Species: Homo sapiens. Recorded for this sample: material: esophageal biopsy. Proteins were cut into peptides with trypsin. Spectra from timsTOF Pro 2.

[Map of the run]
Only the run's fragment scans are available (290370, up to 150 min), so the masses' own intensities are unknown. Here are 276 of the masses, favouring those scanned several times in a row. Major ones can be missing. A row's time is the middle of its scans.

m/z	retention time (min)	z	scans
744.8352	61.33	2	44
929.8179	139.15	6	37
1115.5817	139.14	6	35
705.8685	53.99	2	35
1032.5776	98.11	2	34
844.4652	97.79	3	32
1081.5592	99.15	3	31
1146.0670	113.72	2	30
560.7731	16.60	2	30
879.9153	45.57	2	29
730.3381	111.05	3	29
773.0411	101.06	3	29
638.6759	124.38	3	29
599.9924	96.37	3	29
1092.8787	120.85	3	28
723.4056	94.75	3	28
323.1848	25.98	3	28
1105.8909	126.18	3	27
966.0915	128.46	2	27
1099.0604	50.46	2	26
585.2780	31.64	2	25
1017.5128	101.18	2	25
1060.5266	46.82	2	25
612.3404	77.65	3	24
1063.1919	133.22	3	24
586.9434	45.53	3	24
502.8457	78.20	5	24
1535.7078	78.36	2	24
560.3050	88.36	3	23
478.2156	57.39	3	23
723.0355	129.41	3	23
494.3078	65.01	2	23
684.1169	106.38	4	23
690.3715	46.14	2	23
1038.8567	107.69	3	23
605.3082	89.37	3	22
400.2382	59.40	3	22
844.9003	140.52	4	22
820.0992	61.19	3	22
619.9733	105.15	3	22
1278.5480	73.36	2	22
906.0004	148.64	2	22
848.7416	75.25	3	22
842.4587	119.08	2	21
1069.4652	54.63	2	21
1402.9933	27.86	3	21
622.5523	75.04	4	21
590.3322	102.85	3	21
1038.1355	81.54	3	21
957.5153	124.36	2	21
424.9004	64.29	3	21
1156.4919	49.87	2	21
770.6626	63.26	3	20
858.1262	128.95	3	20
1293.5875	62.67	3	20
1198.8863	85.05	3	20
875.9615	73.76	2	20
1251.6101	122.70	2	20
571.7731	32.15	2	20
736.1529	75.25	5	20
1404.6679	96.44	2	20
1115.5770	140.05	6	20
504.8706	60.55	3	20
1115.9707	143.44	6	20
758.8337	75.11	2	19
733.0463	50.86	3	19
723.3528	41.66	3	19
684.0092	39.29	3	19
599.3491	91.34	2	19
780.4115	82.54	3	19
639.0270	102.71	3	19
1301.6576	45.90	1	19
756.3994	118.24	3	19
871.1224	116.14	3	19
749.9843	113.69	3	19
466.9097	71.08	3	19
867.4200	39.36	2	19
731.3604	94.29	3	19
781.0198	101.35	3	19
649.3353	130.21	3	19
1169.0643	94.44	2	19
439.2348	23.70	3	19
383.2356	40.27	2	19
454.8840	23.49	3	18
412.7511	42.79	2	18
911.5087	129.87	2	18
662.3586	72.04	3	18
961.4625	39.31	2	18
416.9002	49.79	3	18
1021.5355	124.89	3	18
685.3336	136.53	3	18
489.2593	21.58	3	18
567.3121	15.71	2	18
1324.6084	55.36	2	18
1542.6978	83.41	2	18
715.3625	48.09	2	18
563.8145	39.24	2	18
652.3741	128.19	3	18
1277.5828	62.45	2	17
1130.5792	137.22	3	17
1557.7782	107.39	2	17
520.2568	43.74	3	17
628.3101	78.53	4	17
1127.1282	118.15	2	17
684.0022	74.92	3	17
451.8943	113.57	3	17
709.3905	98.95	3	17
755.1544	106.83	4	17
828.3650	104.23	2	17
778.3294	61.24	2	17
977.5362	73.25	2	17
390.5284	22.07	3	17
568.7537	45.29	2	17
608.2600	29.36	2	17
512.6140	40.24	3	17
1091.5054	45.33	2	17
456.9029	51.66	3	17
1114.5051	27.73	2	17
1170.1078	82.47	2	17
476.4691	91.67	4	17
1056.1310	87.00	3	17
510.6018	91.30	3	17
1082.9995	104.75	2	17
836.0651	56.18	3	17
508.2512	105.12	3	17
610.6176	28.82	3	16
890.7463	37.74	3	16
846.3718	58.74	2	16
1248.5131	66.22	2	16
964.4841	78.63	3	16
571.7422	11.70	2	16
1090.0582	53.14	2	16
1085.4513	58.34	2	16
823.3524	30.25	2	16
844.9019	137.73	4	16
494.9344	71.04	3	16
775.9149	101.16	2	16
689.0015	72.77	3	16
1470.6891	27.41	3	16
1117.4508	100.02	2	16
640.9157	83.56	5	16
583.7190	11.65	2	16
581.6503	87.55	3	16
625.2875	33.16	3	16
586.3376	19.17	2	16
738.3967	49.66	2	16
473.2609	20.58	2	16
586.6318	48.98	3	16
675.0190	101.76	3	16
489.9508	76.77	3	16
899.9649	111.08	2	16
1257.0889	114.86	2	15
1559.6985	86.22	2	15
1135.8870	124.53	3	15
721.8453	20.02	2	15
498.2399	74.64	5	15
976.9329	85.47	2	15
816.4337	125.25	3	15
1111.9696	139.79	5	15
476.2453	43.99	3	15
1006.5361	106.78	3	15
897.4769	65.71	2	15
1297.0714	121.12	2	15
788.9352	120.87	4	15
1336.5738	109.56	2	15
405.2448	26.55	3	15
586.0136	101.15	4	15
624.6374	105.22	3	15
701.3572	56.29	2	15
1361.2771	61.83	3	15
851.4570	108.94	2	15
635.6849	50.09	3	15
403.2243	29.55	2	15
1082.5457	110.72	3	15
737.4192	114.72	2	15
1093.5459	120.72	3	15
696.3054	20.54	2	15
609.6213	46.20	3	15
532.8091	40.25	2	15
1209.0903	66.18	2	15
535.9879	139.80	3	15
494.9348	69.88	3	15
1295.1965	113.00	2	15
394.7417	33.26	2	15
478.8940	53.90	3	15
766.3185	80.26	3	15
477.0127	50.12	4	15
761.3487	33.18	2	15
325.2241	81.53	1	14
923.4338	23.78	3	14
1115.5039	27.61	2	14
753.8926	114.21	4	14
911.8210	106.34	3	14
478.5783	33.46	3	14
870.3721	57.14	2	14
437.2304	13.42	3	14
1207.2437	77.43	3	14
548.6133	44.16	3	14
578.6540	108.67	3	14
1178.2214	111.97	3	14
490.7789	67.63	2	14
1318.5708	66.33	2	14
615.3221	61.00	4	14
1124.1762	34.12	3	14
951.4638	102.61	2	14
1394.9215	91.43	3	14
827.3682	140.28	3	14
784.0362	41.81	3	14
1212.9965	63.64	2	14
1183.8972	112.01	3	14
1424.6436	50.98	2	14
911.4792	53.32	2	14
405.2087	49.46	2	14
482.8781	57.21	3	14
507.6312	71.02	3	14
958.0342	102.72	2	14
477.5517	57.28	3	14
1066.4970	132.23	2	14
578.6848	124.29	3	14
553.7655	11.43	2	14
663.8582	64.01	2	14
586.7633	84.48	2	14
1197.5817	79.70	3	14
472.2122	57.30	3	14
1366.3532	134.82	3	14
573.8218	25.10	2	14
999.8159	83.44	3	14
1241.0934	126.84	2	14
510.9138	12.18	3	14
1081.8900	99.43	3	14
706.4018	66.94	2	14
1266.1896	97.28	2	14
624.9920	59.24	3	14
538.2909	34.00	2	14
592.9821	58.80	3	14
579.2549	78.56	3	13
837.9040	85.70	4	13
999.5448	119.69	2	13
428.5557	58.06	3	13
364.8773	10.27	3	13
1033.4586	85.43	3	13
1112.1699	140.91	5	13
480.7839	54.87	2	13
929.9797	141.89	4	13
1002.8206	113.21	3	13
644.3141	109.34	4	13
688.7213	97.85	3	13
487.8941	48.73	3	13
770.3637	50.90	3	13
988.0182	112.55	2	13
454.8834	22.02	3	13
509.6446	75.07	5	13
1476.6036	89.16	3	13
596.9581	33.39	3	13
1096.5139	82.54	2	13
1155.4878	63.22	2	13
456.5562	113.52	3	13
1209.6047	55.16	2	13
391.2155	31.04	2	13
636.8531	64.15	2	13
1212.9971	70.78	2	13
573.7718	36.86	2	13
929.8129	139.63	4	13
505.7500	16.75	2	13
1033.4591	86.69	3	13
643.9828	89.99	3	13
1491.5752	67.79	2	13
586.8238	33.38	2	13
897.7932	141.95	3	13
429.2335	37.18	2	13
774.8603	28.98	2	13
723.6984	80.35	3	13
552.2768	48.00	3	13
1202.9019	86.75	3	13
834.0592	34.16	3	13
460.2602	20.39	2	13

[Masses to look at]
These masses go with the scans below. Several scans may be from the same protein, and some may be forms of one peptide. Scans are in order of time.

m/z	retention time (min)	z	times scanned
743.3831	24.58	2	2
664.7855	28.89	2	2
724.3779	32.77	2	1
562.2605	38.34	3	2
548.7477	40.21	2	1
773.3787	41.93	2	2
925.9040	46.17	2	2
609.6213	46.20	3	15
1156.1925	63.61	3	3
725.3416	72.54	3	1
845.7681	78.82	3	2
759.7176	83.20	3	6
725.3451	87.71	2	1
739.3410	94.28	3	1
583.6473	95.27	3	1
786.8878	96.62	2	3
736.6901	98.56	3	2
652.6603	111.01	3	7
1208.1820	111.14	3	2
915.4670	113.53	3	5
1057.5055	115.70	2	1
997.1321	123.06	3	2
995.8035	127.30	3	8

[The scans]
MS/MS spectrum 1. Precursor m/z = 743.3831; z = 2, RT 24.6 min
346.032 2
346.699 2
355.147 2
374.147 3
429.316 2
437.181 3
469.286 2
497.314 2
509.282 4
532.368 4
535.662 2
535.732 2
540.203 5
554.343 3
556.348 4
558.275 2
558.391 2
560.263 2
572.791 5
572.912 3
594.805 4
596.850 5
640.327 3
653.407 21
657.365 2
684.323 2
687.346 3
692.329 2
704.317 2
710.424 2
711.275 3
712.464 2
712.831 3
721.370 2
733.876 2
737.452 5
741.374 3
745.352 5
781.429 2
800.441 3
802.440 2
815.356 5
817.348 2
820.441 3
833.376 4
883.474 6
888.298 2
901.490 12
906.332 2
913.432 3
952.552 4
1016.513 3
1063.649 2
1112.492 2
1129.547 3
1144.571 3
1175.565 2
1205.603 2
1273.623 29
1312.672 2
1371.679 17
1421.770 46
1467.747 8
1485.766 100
Annotation: 556.348 y5; 653.407 y6 +P; 800.441 y7 +M(ox); 901.490 y8 +T; 1016.513 y9 +D; 1144.571 y10 +Q; 572.791 y10(2+); 1273.623 y11 +E; 833.376 b7; 883.474 y8-H2O; 815.356 b7-H2O; 1485.766 prec
Top candidate: IVEQDTM(ox)PPKGVR
Assignment confidence: firm, 99%
Could also be: none close
Source protein: ATP-dependent RNA helicase DDX3X (DDX3X, O00571) (or a close relative)

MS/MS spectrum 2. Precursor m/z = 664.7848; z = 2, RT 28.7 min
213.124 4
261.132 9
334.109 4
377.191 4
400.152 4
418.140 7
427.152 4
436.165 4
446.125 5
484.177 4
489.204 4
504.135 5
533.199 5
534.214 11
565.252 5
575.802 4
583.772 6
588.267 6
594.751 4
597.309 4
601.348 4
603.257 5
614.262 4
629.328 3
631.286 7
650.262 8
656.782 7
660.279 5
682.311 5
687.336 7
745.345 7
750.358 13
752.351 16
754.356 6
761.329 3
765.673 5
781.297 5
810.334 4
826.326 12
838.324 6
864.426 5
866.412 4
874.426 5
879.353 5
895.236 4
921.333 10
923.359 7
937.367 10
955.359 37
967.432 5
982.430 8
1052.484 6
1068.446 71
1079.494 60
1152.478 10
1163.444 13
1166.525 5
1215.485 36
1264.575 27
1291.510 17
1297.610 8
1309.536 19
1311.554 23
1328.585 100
Annotation: 826.326 y7; 955.359 y8 +E; 1068.446 y9 +I; 1215.485 y10 +M(ox); 781.297 b6; 838.324 b7 +G; 937.367 y8-H2O; 810.334 a7
Top candidate: LM(ox)IEM(diox)DGTENK
Assignment confidence: good, 85%
Could also be: none close
Source protein: Alpha-enolase (ENO1, P06733)

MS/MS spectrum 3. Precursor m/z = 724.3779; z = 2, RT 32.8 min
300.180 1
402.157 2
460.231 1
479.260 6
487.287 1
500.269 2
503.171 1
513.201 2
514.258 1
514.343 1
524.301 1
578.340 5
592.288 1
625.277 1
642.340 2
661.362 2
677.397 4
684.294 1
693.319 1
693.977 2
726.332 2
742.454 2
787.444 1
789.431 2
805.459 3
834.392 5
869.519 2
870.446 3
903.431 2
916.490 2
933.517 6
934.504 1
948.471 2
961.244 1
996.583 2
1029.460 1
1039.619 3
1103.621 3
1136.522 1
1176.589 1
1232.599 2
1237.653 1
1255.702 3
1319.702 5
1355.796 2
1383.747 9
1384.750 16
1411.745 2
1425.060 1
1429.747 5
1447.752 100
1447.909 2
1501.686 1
Annotation: 479.260 y4; 578.340 y5 +V; 677.397 y6 +V; 805.459 y7 +Q; 933.517 y8 +Q; 1103.621 y10 +GL; 1319.702 y12 +SE; 402.157 b5; 870.446 b9; 869.519 y8-CH4SO; 916.490 y8-NH3; 1039.619 y10-CH4SO; 1255.702 y12-CH4SO; 1237.653 b13-CH4SO; 1447.752 prec
Top candidate: AGSEGLQQVVGM(ox)KK
Assignment confidence: firm, 99%
Could also be: none close
Source protein: Immunity-related GTPase family Q protein (IRGQ, Q8WZA9)

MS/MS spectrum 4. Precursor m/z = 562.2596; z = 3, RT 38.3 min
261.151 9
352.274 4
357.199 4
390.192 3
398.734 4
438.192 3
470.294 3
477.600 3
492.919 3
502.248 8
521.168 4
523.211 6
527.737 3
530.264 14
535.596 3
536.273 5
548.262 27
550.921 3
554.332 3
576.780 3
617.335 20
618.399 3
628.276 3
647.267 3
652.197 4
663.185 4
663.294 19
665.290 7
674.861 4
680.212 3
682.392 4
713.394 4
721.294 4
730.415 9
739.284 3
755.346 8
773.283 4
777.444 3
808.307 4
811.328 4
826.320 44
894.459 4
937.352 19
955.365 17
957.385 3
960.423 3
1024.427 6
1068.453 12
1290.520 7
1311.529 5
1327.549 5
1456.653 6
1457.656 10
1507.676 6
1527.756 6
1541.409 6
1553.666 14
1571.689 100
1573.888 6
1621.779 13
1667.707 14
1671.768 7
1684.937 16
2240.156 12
Against scan 2, the neutral mass is about 356.20 Da heavier. Recurring here: scan 2's y7, y8 and y9. Shifted by that mass: scan 2's y10 to 1571.689 (y13 here).
Annotation: 261.151 y2 +NK; 390.192 y3 +E; 548.262 y5 +GT; 663.294 y6 +D; 826.320 y7 +M(diox); 955.365 y8 +E; 1068.453 y9 +I; 1456.653 y12 +KLM(ox); 1571.689 y13 +D; 470.294 b4; 617.335 b5 +M(ox); 730.415 b6 +I; 530.264 y5-H2O; 808.307 y7-H2O; 937.352 y8-H2O; 1311.529 y11-NH3; 1553.666 y13-H2O; 713.394 b6-NH3; 357.199 b6-NH3(2+); 1457.656 y12 M+1
Top candidate: IDKLM(ox)IEM(diox)DGTENK
Assignment confidence: good, 90%
Could also be: none close
Source protein: Alpha-enolase (ENO1, P06733)

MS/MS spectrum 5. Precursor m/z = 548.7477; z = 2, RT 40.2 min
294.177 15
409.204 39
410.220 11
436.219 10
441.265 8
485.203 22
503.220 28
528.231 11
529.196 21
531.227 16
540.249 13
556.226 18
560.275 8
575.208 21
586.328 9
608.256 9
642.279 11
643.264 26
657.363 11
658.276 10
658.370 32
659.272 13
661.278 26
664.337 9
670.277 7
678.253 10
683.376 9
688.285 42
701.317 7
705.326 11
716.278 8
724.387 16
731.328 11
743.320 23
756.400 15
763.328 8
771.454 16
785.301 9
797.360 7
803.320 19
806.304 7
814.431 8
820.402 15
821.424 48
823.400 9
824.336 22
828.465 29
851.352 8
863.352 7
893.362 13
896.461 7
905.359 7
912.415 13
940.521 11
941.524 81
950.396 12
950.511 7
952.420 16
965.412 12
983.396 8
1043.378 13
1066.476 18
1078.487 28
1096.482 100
Annotation: 294.177 y2 +FK; 409.204 y3 +D; 661.278 y5 +D(al)L; 824.336 y6 +Y; 952.420 y7 +K; 436.219 b4; 575.208 b5 +D(al); 688.285 b6 +L; 803.320 b7 +D; 950.396 b8 +F; 643.264 y5-H2O; 670.277 b6-H2O; 785.301 b7-H2O; 1096.482 prec
Top candidate: SGKYDLDFK with an aluminium ion in place of three protons (+23.958 Da); the site is not settled
Assignment confidence: good, 90%
Could also be: none close
Source protein: Alpha-enolase (ENO1, P06733)

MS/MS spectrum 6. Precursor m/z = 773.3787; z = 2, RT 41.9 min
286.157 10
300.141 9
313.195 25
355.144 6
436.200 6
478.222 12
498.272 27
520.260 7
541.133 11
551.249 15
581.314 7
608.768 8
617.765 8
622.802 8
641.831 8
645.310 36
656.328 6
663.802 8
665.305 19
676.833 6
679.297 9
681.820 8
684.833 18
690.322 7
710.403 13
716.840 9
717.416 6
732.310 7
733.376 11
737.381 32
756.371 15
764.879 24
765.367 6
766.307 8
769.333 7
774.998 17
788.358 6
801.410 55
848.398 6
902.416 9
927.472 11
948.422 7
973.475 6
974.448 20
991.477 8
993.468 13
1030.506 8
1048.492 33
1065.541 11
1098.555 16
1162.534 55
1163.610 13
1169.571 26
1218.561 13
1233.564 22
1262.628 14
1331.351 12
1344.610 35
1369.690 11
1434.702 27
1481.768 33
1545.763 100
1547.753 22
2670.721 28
Annotation: 645.310 y5; 801.410 y7 +GV; 991.477 y8 +W(kyn); 1162.534 y10 +NG; 1233.564 y11 +A; 716.840 y13(2+) +AQ; 498.272 b5; 1048.492 b10; 581.314 y5-CH4SO; 927.472 y8-CH4SO; 973.475 y8-H2O; 974.448 y8-NH3; 1030.506 y9-H2O; 608.768 y11-NH3(2+); 1344.610 y12-NH3; 764.879 prec-NH3(2+); 1545.763 prec
Top candidate: LAQANGW(kyn)GVM(ox)VSHR
Assignment confidence: good, 85%
Could also be: none close
Source protein: Alpha-enolase (ENO1, P06733)

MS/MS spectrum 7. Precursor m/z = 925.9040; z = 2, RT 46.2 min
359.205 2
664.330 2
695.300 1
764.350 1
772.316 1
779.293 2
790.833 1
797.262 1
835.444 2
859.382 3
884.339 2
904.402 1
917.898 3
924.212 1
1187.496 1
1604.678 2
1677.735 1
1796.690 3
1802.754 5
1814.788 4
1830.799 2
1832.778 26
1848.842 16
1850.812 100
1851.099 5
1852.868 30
Annotation: 359.205 y3 +PSR; 1187.496 y10; 664.330 b6; 779.293 y7-H2O; 1850.812 prec
Top candidate: SGKYDLDFKSPDDPSR and an aluminium ion in place of three protons (+23.958 Da), position not fixed by the fragments
Assignment confidence: speculative, 35%
Could also be: none close
Source protein: Alpha-enolase (ENO1, P06733), if the peptide is right

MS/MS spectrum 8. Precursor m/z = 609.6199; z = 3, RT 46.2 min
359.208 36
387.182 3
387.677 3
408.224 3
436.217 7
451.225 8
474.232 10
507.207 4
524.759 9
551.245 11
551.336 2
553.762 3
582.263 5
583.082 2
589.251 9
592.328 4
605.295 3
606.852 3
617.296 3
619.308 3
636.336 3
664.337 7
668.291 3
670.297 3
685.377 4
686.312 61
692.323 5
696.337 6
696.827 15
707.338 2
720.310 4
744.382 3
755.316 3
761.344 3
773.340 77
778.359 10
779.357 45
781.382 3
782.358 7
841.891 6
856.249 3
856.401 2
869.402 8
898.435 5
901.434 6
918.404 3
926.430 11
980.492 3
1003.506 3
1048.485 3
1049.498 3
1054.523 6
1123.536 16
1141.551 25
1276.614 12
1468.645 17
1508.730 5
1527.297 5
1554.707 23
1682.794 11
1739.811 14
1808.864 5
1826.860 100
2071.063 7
Against scan 5, this peptide measures about 730.36 Da heavier. Shared peaks include scan 5's b4. Shifted by that mass: that scan's y6 to 1554.707 (y13 here), y7 to 1682.794 (y14 here).
Annotation: 359.208 y3 +PSR; 474.232 y4 +D; 589.251 y5 +D; 686.312 y6 +P; 773.340 y7 +S; 387.182 y7(2+); 901.434 y8 +K; 451.225 y8(2+); 1048.485 y9 +F; 524.759 y9(2+); 582.263 y10(2+) +D; 1276.614 y11 +L; 696.337 y12(2+) +D; 1554.707 y13 +Y; 1682.794 y14 +K; 841.891 y14(2+); 1739.811 y15 +G; 436.217 b4; 551.245 b5 +D; 664.337 b6 +L; 779.357 b7 +D; 926.430 b8 +F; 1054.523 b9 +K; 1141.551 b10 +S; 1468.645 b13 +PDD; 668.291 y6-H2O; 761.344 b7-H2O; 1123.536 b10-H2O; 408.224 a4; 636.336 a6; 898.435 a8; 1826.860 prec; 507.207 internal YDLD
Top candidate: SGKYDLDFKSPDDPSR
Assignment confidence: firm, 99%
Could also be: none close
Source protein: Alpha-enolase (ENO1, P06733)

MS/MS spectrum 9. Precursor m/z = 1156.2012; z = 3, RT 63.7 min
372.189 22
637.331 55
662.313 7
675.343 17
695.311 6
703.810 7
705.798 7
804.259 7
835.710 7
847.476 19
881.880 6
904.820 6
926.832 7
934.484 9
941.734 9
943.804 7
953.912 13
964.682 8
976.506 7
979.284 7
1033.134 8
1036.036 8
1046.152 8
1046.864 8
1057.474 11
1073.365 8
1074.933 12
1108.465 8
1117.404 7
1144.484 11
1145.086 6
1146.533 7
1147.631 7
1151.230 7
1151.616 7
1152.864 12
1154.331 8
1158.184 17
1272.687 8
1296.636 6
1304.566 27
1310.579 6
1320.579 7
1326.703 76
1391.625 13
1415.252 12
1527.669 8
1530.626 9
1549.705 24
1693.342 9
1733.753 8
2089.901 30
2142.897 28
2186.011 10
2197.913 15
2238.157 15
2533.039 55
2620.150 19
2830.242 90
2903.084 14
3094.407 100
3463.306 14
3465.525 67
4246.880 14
Annotation: 1108.465 y10; 1304.566 y12 +PV; 1391.625 y13 +S; 1549.705 y15 +SA; 2089.901 y21; 2533.039 y26; 2620.150 y27 +S; 1310.579 y27(2+); 2830.242 y29 +PL; 372.189 b4; 637.331 b7 +PPA; 847.476 b9 +PL; 934.484 b10 +S
Top candidate: ATAQPPAPLSPDSGSPSPDSGSASPVEEEDVGSSEK
Assignment confidence: good, 90%
Could also be: none close
Source protein: Tripartite motif-containing protein 16 (TRIM16, O95361)

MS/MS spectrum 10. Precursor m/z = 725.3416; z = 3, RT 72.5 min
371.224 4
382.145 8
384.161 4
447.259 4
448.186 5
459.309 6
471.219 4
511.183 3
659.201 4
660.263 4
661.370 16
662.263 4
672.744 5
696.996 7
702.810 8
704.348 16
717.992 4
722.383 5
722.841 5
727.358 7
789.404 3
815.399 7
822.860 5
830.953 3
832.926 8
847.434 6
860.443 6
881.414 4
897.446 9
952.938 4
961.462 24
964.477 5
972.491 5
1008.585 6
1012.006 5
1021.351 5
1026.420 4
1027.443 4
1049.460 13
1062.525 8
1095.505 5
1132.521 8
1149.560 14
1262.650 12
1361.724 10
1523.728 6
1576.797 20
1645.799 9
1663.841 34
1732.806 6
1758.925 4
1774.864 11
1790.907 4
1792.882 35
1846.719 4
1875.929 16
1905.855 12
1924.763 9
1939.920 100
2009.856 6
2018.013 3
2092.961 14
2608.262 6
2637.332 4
Annotation: 459.309 y4; 661.370 y6 +SD; 847.434 y7 +W; 1062.525 y9 +TN; 1149.560 y10 +S; 1262.650 y11 +L; 1361.724 y12 +V; 1576.797 y15 +GGT; 1663.841 y16 +S; 1792.882 y17 +E; 1939.920 y18 +M(ox); 382.145 b3 +SFM(ox); 511.183 b4 +E; 1132.521 y10-NH3; 1645.799 y16-H2O; 1774.864 y17-H2O; 1875.929 y18-CH4SO; 961.462 y18-H2O(2+)
Top candidate: SFM(ox)ESGGTVLSTNWSDVGKR
Assignment confidence: firm, 99%
Could also be: none close
Source protein: Protein SGT1 homolog (SUGT1, Q9Y2Z0)

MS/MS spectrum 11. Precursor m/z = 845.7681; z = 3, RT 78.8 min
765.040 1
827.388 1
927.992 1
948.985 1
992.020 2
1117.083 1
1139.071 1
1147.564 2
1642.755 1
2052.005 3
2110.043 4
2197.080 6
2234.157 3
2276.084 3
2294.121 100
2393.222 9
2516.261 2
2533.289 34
Annotation: 1147.564 y9; 2110.043 y19; 2197.080 y20 +S; 2294.121 y21 +P; 2393.222 y22 +V; 2276.084 y21-H2O; 1139.071 y21-NH3(2+)
Top candidate: AAVPSGASTGIYEALELRDN(deam)DKTR
Assignment confidence: speculative, 25%
Could also be: none close
Source protein: Alpha-enolase (ENO1, P06733), if the peptide is right

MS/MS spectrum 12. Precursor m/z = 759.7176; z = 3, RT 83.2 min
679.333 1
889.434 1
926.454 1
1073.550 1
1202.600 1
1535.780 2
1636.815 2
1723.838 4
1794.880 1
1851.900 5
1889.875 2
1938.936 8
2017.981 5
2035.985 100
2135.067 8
Annotation: 889.434 y7; 1073.550 y9 +AL; 1202.600 y10 +E; 1535.780 y13 +GIY; 1636.815 y14 +T; 1723.838 y15 +S; 1794.880 y16 +A; 1851.900 y17 +G; 926.454 y17(2+); 1938.936 y18 +S; 2035.985 y19 +P; 679.333 y19(3+); 2135.067 y20 +V; 2017.981 y19-H2O
Top candidate: AAVPSGASTGIYEALELRDNDK
Assignment confidence: firm, 99%
Could also be: none close
Source protein: Alpha-enolase (ENO1, P06733)

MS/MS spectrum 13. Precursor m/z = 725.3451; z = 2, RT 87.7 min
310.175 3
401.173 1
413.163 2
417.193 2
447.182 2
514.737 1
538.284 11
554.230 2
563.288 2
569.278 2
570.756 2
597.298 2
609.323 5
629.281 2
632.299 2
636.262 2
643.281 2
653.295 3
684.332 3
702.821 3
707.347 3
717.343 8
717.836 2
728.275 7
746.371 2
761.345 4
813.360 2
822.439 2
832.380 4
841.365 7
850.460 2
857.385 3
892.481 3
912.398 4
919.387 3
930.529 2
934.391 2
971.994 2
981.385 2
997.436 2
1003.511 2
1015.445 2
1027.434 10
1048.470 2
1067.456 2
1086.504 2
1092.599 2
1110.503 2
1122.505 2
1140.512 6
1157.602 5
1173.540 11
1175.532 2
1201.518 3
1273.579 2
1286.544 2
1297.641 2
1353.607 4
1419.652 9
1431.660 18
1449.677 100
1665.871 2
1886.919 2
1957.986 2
Annotation: 310.175 y2 +YK; 538.284 y4 +DL; 609.323 y5 +A; 850.460 y7 +QL; 1086.504 y9 +PD(al); 1173.540 y10 +S; 728.275 b6; 841.365 b7 +L; 912.398 b8 +A; 1027.434 b9 +D; 1140.512 b10 +L; 1122.505 b10-H2O; 1286.544 b11-NH3; 1449.677 prec
Top candidate: YISPDQLADLYK with an aluminium ion in place of three protons (+23.958 Da); the site is not settled
Assignment confidence: good, 90%
Could also be: none close
Source protein: Alpha-enolase (ENO1, P06733)

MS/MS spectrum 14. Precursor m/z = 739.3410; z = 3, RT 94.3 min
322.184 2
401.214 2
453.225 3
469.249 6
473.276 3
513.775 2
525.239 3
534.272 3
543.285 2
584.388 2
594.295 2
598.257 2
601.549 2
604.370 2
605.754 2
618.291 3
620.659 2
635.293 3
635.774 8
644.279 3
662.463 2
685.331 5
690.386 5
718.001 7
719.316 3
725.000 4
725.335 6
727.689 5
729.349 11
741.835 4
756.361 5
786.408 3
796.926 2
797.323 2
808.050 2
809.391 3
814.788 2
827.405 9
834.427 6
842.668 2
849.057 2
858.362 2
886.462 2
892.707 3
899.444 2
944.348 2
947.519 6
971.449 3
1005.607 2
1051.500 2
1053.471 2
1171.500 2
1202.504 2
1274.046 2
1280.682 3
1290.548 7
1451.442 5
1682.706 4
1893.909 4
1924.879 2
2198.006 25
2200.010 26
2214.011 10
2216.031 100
Annotation: 322.184 y2 +FR; 469.249 y3 +F; 685.331 y5 +SE; 756.361 y6 +A; 827.405 y7 +A; 1924.879 y17; 834.427 b8; 947.519 b9 +I; 1290.548 b12 +GM(ox)D(al); 809.391 y7-H2O; 618.291 b6-H2O
Top candidate: AGYTDKVVIGM(ox)DVAASEFFR + an aluminium ion in place of three protons (+23.958 Da) (site open)
Assignment confidence: tentative, 40%
Could also be: none close
Source protein: Alpha-enolase (ENO1, P06733), if the peptide is right

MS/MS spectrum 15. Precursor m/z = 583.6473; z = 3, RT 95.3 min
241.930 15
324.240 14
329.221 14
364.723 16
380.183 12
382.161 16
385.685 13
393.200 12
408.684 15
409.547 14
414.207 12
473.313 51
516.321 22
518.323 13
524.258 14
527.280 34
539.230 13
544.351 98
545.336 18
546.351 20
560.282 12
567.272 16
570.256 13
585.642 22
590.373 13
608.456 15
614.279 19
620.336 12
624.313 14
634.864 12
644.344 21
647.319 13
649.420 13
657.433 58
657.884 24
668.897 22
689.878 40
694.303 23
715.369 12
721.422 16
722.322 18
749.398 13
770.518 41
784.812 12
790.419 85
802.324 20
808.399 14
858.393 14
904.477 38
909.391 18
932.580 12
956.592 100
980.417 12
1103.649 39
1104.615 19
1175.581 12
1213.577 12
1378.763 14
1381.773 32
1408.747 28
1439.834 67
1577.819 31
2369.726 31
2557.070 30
Annotation: 473.313 y4; 544.351 y5 +A; 657.433 y6 +L; 329.221 y6(2+); 770.518 y7 +L; 956.592 y9 +GE; 1103.649 y10 +F; 1378.763 y12 +M(ox)Q; 689.878 y12(2+)
Top candidate: AVAEM(ox)QFGELLAAVRK
Assignment confidence: good, 90%
Could also be: none close
Source protein: Tripartite motif-containing protein 16 (TRIM16, O95361)

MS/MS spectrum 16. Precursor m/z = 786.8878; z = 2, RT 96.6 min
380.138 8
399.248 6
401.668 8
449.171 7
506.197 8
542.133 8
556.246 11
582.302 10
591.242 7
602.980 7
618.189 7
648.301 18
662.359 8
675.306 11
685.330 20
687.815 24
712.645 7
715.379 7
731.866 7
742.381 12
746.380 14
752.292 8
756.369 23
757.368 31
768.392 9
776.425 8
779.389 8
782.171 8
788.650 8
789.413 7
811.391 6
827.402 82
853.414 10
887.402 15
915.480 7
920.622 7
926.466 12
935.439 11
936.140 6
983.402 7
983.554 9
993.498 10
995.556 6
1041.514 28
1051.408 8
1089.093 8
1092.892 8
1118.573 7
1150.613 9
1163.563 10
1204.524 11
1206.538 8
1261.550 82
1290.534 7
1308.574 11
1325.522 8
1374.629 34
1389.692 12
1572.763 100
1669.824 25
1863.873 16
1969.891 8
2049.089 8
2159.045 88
Annotation: 685.330 y5; 756.369 y6 +A; 827.402 y7 +A; 926.466 y8 +V; 1041.514 y9 +D; 1204.524 y10 +M(diox); 1261.550 y11 +G; 1374.629 y12 +I; 687.815 y12(2+); 746.380 b7; 1572.763 prec; 449.171 internal IGM(diox)D
Top candidate: VVIGM(diox)DVAASEFFR
Assignment confidence: good, 90%
Could also be: none close
Source protein: Alpha-enolase (ENO1, P06733)

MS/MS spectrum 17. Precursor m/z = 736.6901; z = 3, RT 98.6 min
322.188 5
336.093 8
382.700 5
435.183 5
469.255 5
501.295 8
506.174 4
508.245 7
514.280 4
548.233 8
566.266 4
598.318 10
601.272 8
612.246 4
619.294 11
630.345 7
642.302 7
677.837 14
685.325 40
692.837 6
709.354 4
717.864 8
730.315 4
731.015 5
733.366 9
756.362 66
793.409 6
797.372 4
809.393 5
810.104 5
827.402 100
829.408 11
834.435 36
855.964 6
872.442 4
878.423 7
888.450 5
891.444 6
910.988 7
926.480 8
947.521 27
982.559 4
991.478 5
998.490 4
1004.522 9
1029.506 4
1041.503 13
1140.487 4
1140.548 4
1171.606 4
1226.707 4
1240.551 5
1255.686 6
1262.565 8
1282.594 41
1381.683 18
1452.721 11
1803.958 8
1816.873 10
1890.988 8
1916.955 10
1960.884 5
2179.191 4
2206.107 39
Against scan 16, the neutral mass is about 635.29 Da heavier. The peaks in common include scan 16's y5, y6, y7, y8 and y9. Moved by the same mass: scan 16's b7 to 1381.683 (b13 here).
Annotation: 322.188 y2 +FR; 469.255 y3 +F; 685.325 y5 +SE; 756.362 y6 +A; 827.402 y7 +A; 926.480 y8 +V; 1041.503 y9 +D; 1916.955 y17; 834.435 b8; 947.521 b9 +I; 1004.522 b10 +G; 1282.594 b12 +M(diox)D; 1381.683 b13 +V; 1452.721 b14 +A; 809.393 y7-H2O; 717.864 b14-H2O(2+); 797.372 b16-NH3(2+); 731.015 prec-NH3(3+)
Top candidate: AGYTDKVVIGM(diox)DVAASEFFR
Assignment confidence: good, 90%
Could also be: none close
Source protein: Alpha-enolase (ENO1, P06733)

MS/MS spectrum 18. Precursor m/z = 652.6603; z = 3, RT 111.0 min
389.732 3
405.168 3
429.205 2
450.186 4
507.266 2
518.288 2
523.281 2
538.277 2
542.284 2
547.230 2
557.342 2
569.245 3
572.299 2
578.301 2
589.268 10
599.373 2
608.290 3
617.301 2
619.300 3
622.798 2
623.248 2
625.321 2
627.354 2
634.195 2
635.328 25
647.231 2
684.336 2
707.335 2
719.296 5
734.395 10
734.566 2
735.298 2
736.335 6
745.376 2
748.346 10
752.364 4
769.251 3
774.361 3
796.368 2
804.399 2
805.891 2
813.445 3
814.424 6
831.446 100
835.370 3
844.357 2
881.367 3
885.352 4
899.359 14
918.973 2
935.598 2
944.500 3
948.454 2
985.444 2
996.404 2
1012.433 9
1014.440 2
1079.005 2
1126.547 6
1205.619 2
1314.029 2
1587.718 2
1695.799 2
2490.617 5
Annotation: 507.266 y4; 578.301 y5 +A; 635.328 y6 +G; 734.395 y7 +V; 831.446 y8 +P; 589.268 b5; 736.335 b6 +F; 899.359 b7 +M(diox); 1012.433 b8 +I; 814.424 y8-NH3; 804.399 y14-NH3(2+); 719.296 b6-NH3; 835.370 b7-CH4SO; 881.367 b7-H2O; 948.454 b8-CH4SO
Top candidate: LAM(ox)QEFM(diox)ILPVGAANFR
Assignment confidence: good, 90%
Could also be: none close
Source protein: Alpha-enolase (ENO1, P06733)

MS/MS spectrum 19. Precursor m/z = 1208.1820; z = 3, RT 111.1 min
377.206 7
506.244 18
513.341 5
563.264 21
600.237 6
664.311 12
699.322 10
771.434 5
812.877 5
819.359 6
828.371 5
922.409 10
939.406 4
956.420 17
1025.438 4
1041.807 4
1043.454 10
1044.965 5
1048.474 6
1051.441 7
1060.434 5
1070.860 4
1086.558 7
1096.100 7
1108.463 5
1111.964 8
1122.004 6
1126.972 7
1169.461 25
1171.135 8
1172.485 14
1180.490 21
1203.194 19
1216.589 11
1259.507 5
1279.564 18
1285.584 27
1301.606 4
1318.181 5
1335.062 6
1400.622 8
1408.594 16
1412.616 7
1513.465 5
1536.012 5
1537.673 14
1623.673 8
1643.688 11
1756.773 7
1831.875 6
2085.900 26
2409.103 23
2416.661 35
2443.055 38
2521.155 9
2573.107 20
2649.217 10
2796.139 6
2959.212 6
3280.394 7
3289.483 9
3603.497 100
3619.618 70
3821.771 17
Annotation: 377.206 y3 +ETK; 506.244 y4 +E; 563.264 y5 +G; 664.311 y6 +T; 922.409 y8 +EE; 1051.441 y9 +E; 1180.490 y10 +E; 1279.564 y11 +V; 1408.594 y12 +E; 1111.964 y19(2+); 1169.461 y20(2+) +D; 699.322 b6; 828.371 b7 +E; 956.420 b8 +Q; 1043.454 b9 +S; 1172.485 b10 +E; 1285.584 b11 +L; 1400.622 b12 +D; 1643.688 b14 +QD; 1756.773 b15 +L; 2085.900 b18 +DDV; 2443.055 b21 +EEV; 2959.212 b25; 1623.673 b28(2+) +TGE; 939.406 b8-NH3; 1025.438 b9-H2O
Top candidate: (ac)-ADIDNKEQSELDQDLDDVEEVEEEETGEETK
Assignment confidence: firm, 99%
Could also be: none close
Source protein: Nucleosome assembly protein 1-like 1 (NAP1L1, P55209)

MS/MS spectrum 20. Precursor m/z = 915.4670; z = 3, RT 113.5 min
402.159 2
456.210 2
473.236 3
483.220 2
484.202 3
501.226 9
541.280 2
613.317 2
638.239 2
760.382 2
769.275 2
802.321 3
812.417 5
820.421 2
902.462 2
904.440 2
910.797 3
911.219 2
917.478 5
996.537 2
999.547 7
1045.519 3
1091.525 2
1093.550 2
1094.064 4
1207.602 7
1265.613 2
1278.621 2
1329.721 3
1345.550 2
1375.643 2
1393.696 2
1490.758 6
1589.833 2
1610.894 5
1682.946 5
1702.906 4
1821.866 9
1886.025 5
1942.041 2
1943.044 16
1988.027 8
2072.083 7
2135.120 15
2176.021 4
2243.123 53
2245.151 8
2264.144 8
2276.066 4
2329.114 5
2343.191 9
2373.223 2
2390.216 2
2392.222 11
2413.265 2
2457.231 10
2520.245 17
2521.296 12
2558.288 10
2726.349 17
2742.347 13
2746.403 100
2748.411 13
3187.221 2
Annotation: 1610.894 y14; 1886.025 y17 +GFA; 1943.044 y18 +G; 2072.083 y19 +E; 1094.064 y20(2+) +D; 2343.191 y22 +VG; 2457.231 y23 +N; 2558.288 y24 +T; 402.159 b4; 501.226 b5 +V; 802.321 b8 +GDE; 1345.550 b14; 483.220 b5-H2O; 484.202 b5-NH3; 473.236 a5
Top candidate: DATNVGDEGGFAPNILEN(deam)KEGLELLK
Assignment confidence: tentative, 50%
Could also be: DATNVGDEGGFAPN(deam)ILENKEGLELLK (speculative, 20%)
The fragments leave the site open.
Source protein: Alpha-enolase (ENO1, P06733), if the peptide is right

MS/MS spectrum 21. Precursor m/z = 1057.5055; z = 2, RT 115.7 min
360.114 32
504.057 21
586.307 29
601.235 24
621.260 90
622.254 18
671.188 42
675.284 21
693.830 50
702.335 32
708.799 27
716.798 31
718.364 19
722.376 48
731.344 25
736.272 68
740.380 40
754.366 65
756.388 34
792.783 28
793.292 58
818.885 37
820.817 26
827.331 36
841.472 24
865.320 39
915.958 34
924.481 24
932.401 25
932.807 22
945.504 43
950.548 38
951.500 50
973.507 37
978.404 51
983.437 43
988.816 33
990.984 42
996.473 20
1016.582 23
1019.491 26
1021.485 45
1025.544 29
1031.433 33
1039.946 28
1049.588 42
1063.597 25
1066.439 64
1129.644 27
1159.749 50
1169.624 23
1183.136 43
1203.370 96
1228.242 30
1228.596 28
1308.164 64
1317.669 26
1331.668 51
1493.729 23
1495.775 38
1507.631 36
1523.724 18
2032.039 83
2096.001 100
Annotation: 621.260 y5; 736.272 y6 +D; 865.320 y7 +E; 978.404 y8 +I; 754.366 b6; 1493.729 b13; 990.984 b17(2+)
Top candidate: SFIKDYPVVSIEDPFDQD
Assignment confidence: fair, 70%
Could also be: none close
Source protein: Alpha-enolase (ENO1, P06733), if the peptide is right

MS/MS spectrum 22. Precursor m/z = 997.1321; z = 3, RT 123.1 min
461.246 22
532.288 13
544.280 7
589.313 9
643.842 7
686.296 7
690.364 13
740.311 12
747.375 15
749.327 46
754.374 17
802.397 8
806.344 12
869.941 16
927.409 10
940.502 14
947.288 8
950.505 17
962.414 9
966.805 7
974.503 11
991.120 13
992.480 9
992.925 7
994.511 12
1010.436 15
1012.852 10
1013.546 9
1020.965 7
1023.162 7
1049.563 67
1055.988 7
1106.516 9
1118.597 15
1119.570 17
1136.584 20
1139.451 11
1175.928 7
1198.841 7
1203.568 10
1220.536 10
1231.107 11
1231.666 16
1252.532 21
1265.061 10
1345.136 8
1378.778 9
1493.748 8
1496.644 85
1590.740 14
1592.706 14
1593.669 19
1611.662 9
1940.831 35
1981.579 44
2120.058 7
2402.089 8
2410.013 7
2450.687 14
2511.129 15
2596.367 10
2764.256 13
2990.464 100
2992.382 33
Annotation: 461.246 y3 +WQK; 532.288 y4 +A; 589.313 y5 +G; 1252.532 y10; 1496.644 y12 +PF; 1611.662 y13 +D; 806.344 y13(2+); 927.409 y15(2+) +IE; 1940.831 y16 +S; 754.374 b6; 950.505 b8 +PV; 1049.563 b9 +V; 1136.584 b10 +S; 1493.748 b13 +IED; 747.375 b13(2+); 1265.061 b22(2+); 740.311 y12-NH3(2+); 1593.669 y13-H2O; 962.414 y16-NH3(2+); 1118.597 b10-H2O; 1119.570 b10-NH3; 1231.666 b11-H2O; 1220.536 b21-H2O(2+); 2511.129 b22-H2O; 991.120 prec-H2O(3+)
Top candidate: SFIKDYPVVSIEDPFDQDDW(kyn)GAWQK
Assignment confidence: speculative, 35%
Could also be: none close
Source protein: Alpha-enolase (ENO1, P06733), if the peptide is right

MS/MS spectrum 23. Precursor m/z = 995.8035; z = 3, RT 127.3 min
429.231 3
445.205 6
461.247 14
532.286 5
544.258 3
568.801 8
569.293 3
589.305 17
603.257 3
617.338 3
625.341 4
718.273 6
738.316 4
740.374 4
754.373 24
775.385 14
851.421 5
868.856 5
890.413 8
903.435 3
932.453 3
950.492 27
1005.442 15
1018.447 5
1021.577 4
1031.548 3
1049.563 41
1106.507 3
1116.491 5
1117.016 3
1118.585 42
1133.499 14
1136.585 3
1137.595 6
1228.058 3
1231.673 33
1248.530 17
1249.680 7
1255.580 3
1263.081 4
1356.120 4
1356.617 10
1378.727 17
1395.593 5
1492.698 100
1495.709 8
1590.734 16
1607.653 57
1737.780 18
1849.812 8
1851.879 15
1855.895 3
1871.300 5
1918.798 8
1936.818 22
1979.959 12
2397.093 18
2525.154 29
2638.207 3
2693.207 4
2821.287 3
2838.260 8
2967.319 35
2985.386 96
Annotation: 461.247 y3 +WQK; 532.286 y4 +A; 589.305 y5 +G; 775.385 y6 +W; 890.413 y7 +D; 1005.442 y8 +D; 1133.499 y9 +Q; 1248.530 y10 +D; 1395.593 y11 +F; 1607.653 y13 +DP; 868.856 y14(2+) +E; 1849.812 y15 +I; 1936.818 y16 +S; 1018.447 y17(2+) +V; 1255.580 y21(2+); 2638.207 y22 +K; 754.373 b6; 851.421 b7 +P; 950.492 b8 +V; 1049.563 b9 +V; 1136.585 b10 +S; 568.801 b10(2+); 1249.680 b11 +I; 625.341 b11(2+); 1378.727 b12 +E; 2397.093 b20; 2525.154 b22 +GA; 1263.081 b22(2+); 1356.120 b23(2+) +W; 1116.491 y9-NH3; 738.316 y12-NH3(2+); 1918.798 y16-H2O; 1031.548 b9-H2O; 1118.585 b10-H2O; 1231.673 b11-H2O; 2693.207 b23-H2O; 2821.287 b24-H2O; 2985.386 prec; 429.231 internal VSIE; 1356.617 b23(2+) M+1
Top candidate: SFIKDYPVVSIEDPFDQDDWGAWQK
Assignment confidence: good, 95%
Could also be: none close
Source protein: Alpha-enolase (ENO1, P06733)

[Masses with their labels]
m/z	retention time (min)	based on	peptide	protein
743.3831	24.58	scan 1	IVEQDTM(ox)PPKGVR	DDX3X (or a close relative)
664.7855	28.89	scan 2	LM(ox)IEM(diox)DGTENK	ENO1
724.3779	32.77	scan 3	AGSEGLQQVVGM(ox)KK	IRGQ
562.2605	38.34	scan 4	IDKLM(ox)IEM(diox)DGTENK	ENO1
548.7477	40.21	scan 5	SGKYDLDFK with an aluminium ion in place of three protons (+23.958 Da); the site is not settled	ENO1
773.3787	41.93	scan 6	LAQANGW(kyn)GVM(ox)VSHR	ENO1
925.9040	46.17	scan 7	SGKYDLDFKSPDDPSR and an aluminium ion in place of three protons (+23.958 Da), position not fixed by the fragments (only a guess)	ENO1, if the peptide is right
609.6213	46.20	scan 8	SGKYDLDFKSPDDPSR	ENO1
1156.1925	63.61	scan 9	ATAQPPAPLSPDSGSPSPDSGSASPVEEEDVGSSEK	TRIM16
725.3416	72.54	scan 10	SFM(ox)ESGGTVLSTNWSDVGKR	SUGT1
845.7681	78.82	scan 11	AAVPSGASTGIYEALELRDN(deam)DKTR (only a guess)	ENO1, if the peptide is right
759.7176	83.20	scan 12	AAVPSGASTGIYEALELRDNDK	ENO1
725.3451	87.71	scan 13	YISPDQLADLYK + an aluminium ion in place of three protons (+23.958 Da) (site open)	ENO1
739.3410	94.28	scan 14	AGYTDKVVIGM(ox)DVAASEFFR with an aluminium ion in place of three protons (+23.958 Da); the site is not settled (only a guess)	ENO1, if the peptide is right
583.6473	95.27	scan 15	AVAEM(ox)QFGELLAAVRK	TRIM16
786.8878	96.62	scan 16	VVIGM(diox)DVAASEFFR	ENO1
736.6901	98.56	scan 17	AGYTDKVVIGM(diox)DVAASEFFR	ENO1
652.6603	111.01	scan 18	LAM(ox)QEFM(diox)ILPVGAANFR	ENO1
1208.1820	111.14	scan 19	(ac)-ADIDNKEQSELDQDLDDVEEVEEEETGEETK	NAP1L1
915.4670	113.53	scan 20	DATNVGDEGGFAPNILEN(deam)KEGLELLK (only a guess)	ENO1, if the peptide is right
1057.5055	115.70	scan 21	SFIKDYPVVSIEDPFDQD (uncertain)	ENO1, if the peptide is right
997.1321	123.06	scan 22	SFIKDYPVVSIEDPFDQDDW(kyn)GAWQK (only a guess)	ENO1, if the peptide is right
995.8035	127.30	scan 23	SFIKDYPVVSIEDPFDQDDWGAWQK	ENO1

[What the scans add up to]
- Scans 2, 4, 5, 6, 8, 12, 13, 16, 17, 18 and 23: 11 peptides of Alpha-enolase (ENO1, P06733). These scans cover residues 33-54, 90-103, 163-179, 234-306 and 359-372 of its 434 residues. Scans 7, 11, 14, 20, 21 and 22 may belong here too.
- Scans 9 and 15: 2 peptides of Tripartite motif-containing protein 16 (TRIM16, O95361). These scans cover residues 15-50 and 213-228 of its 564 residues.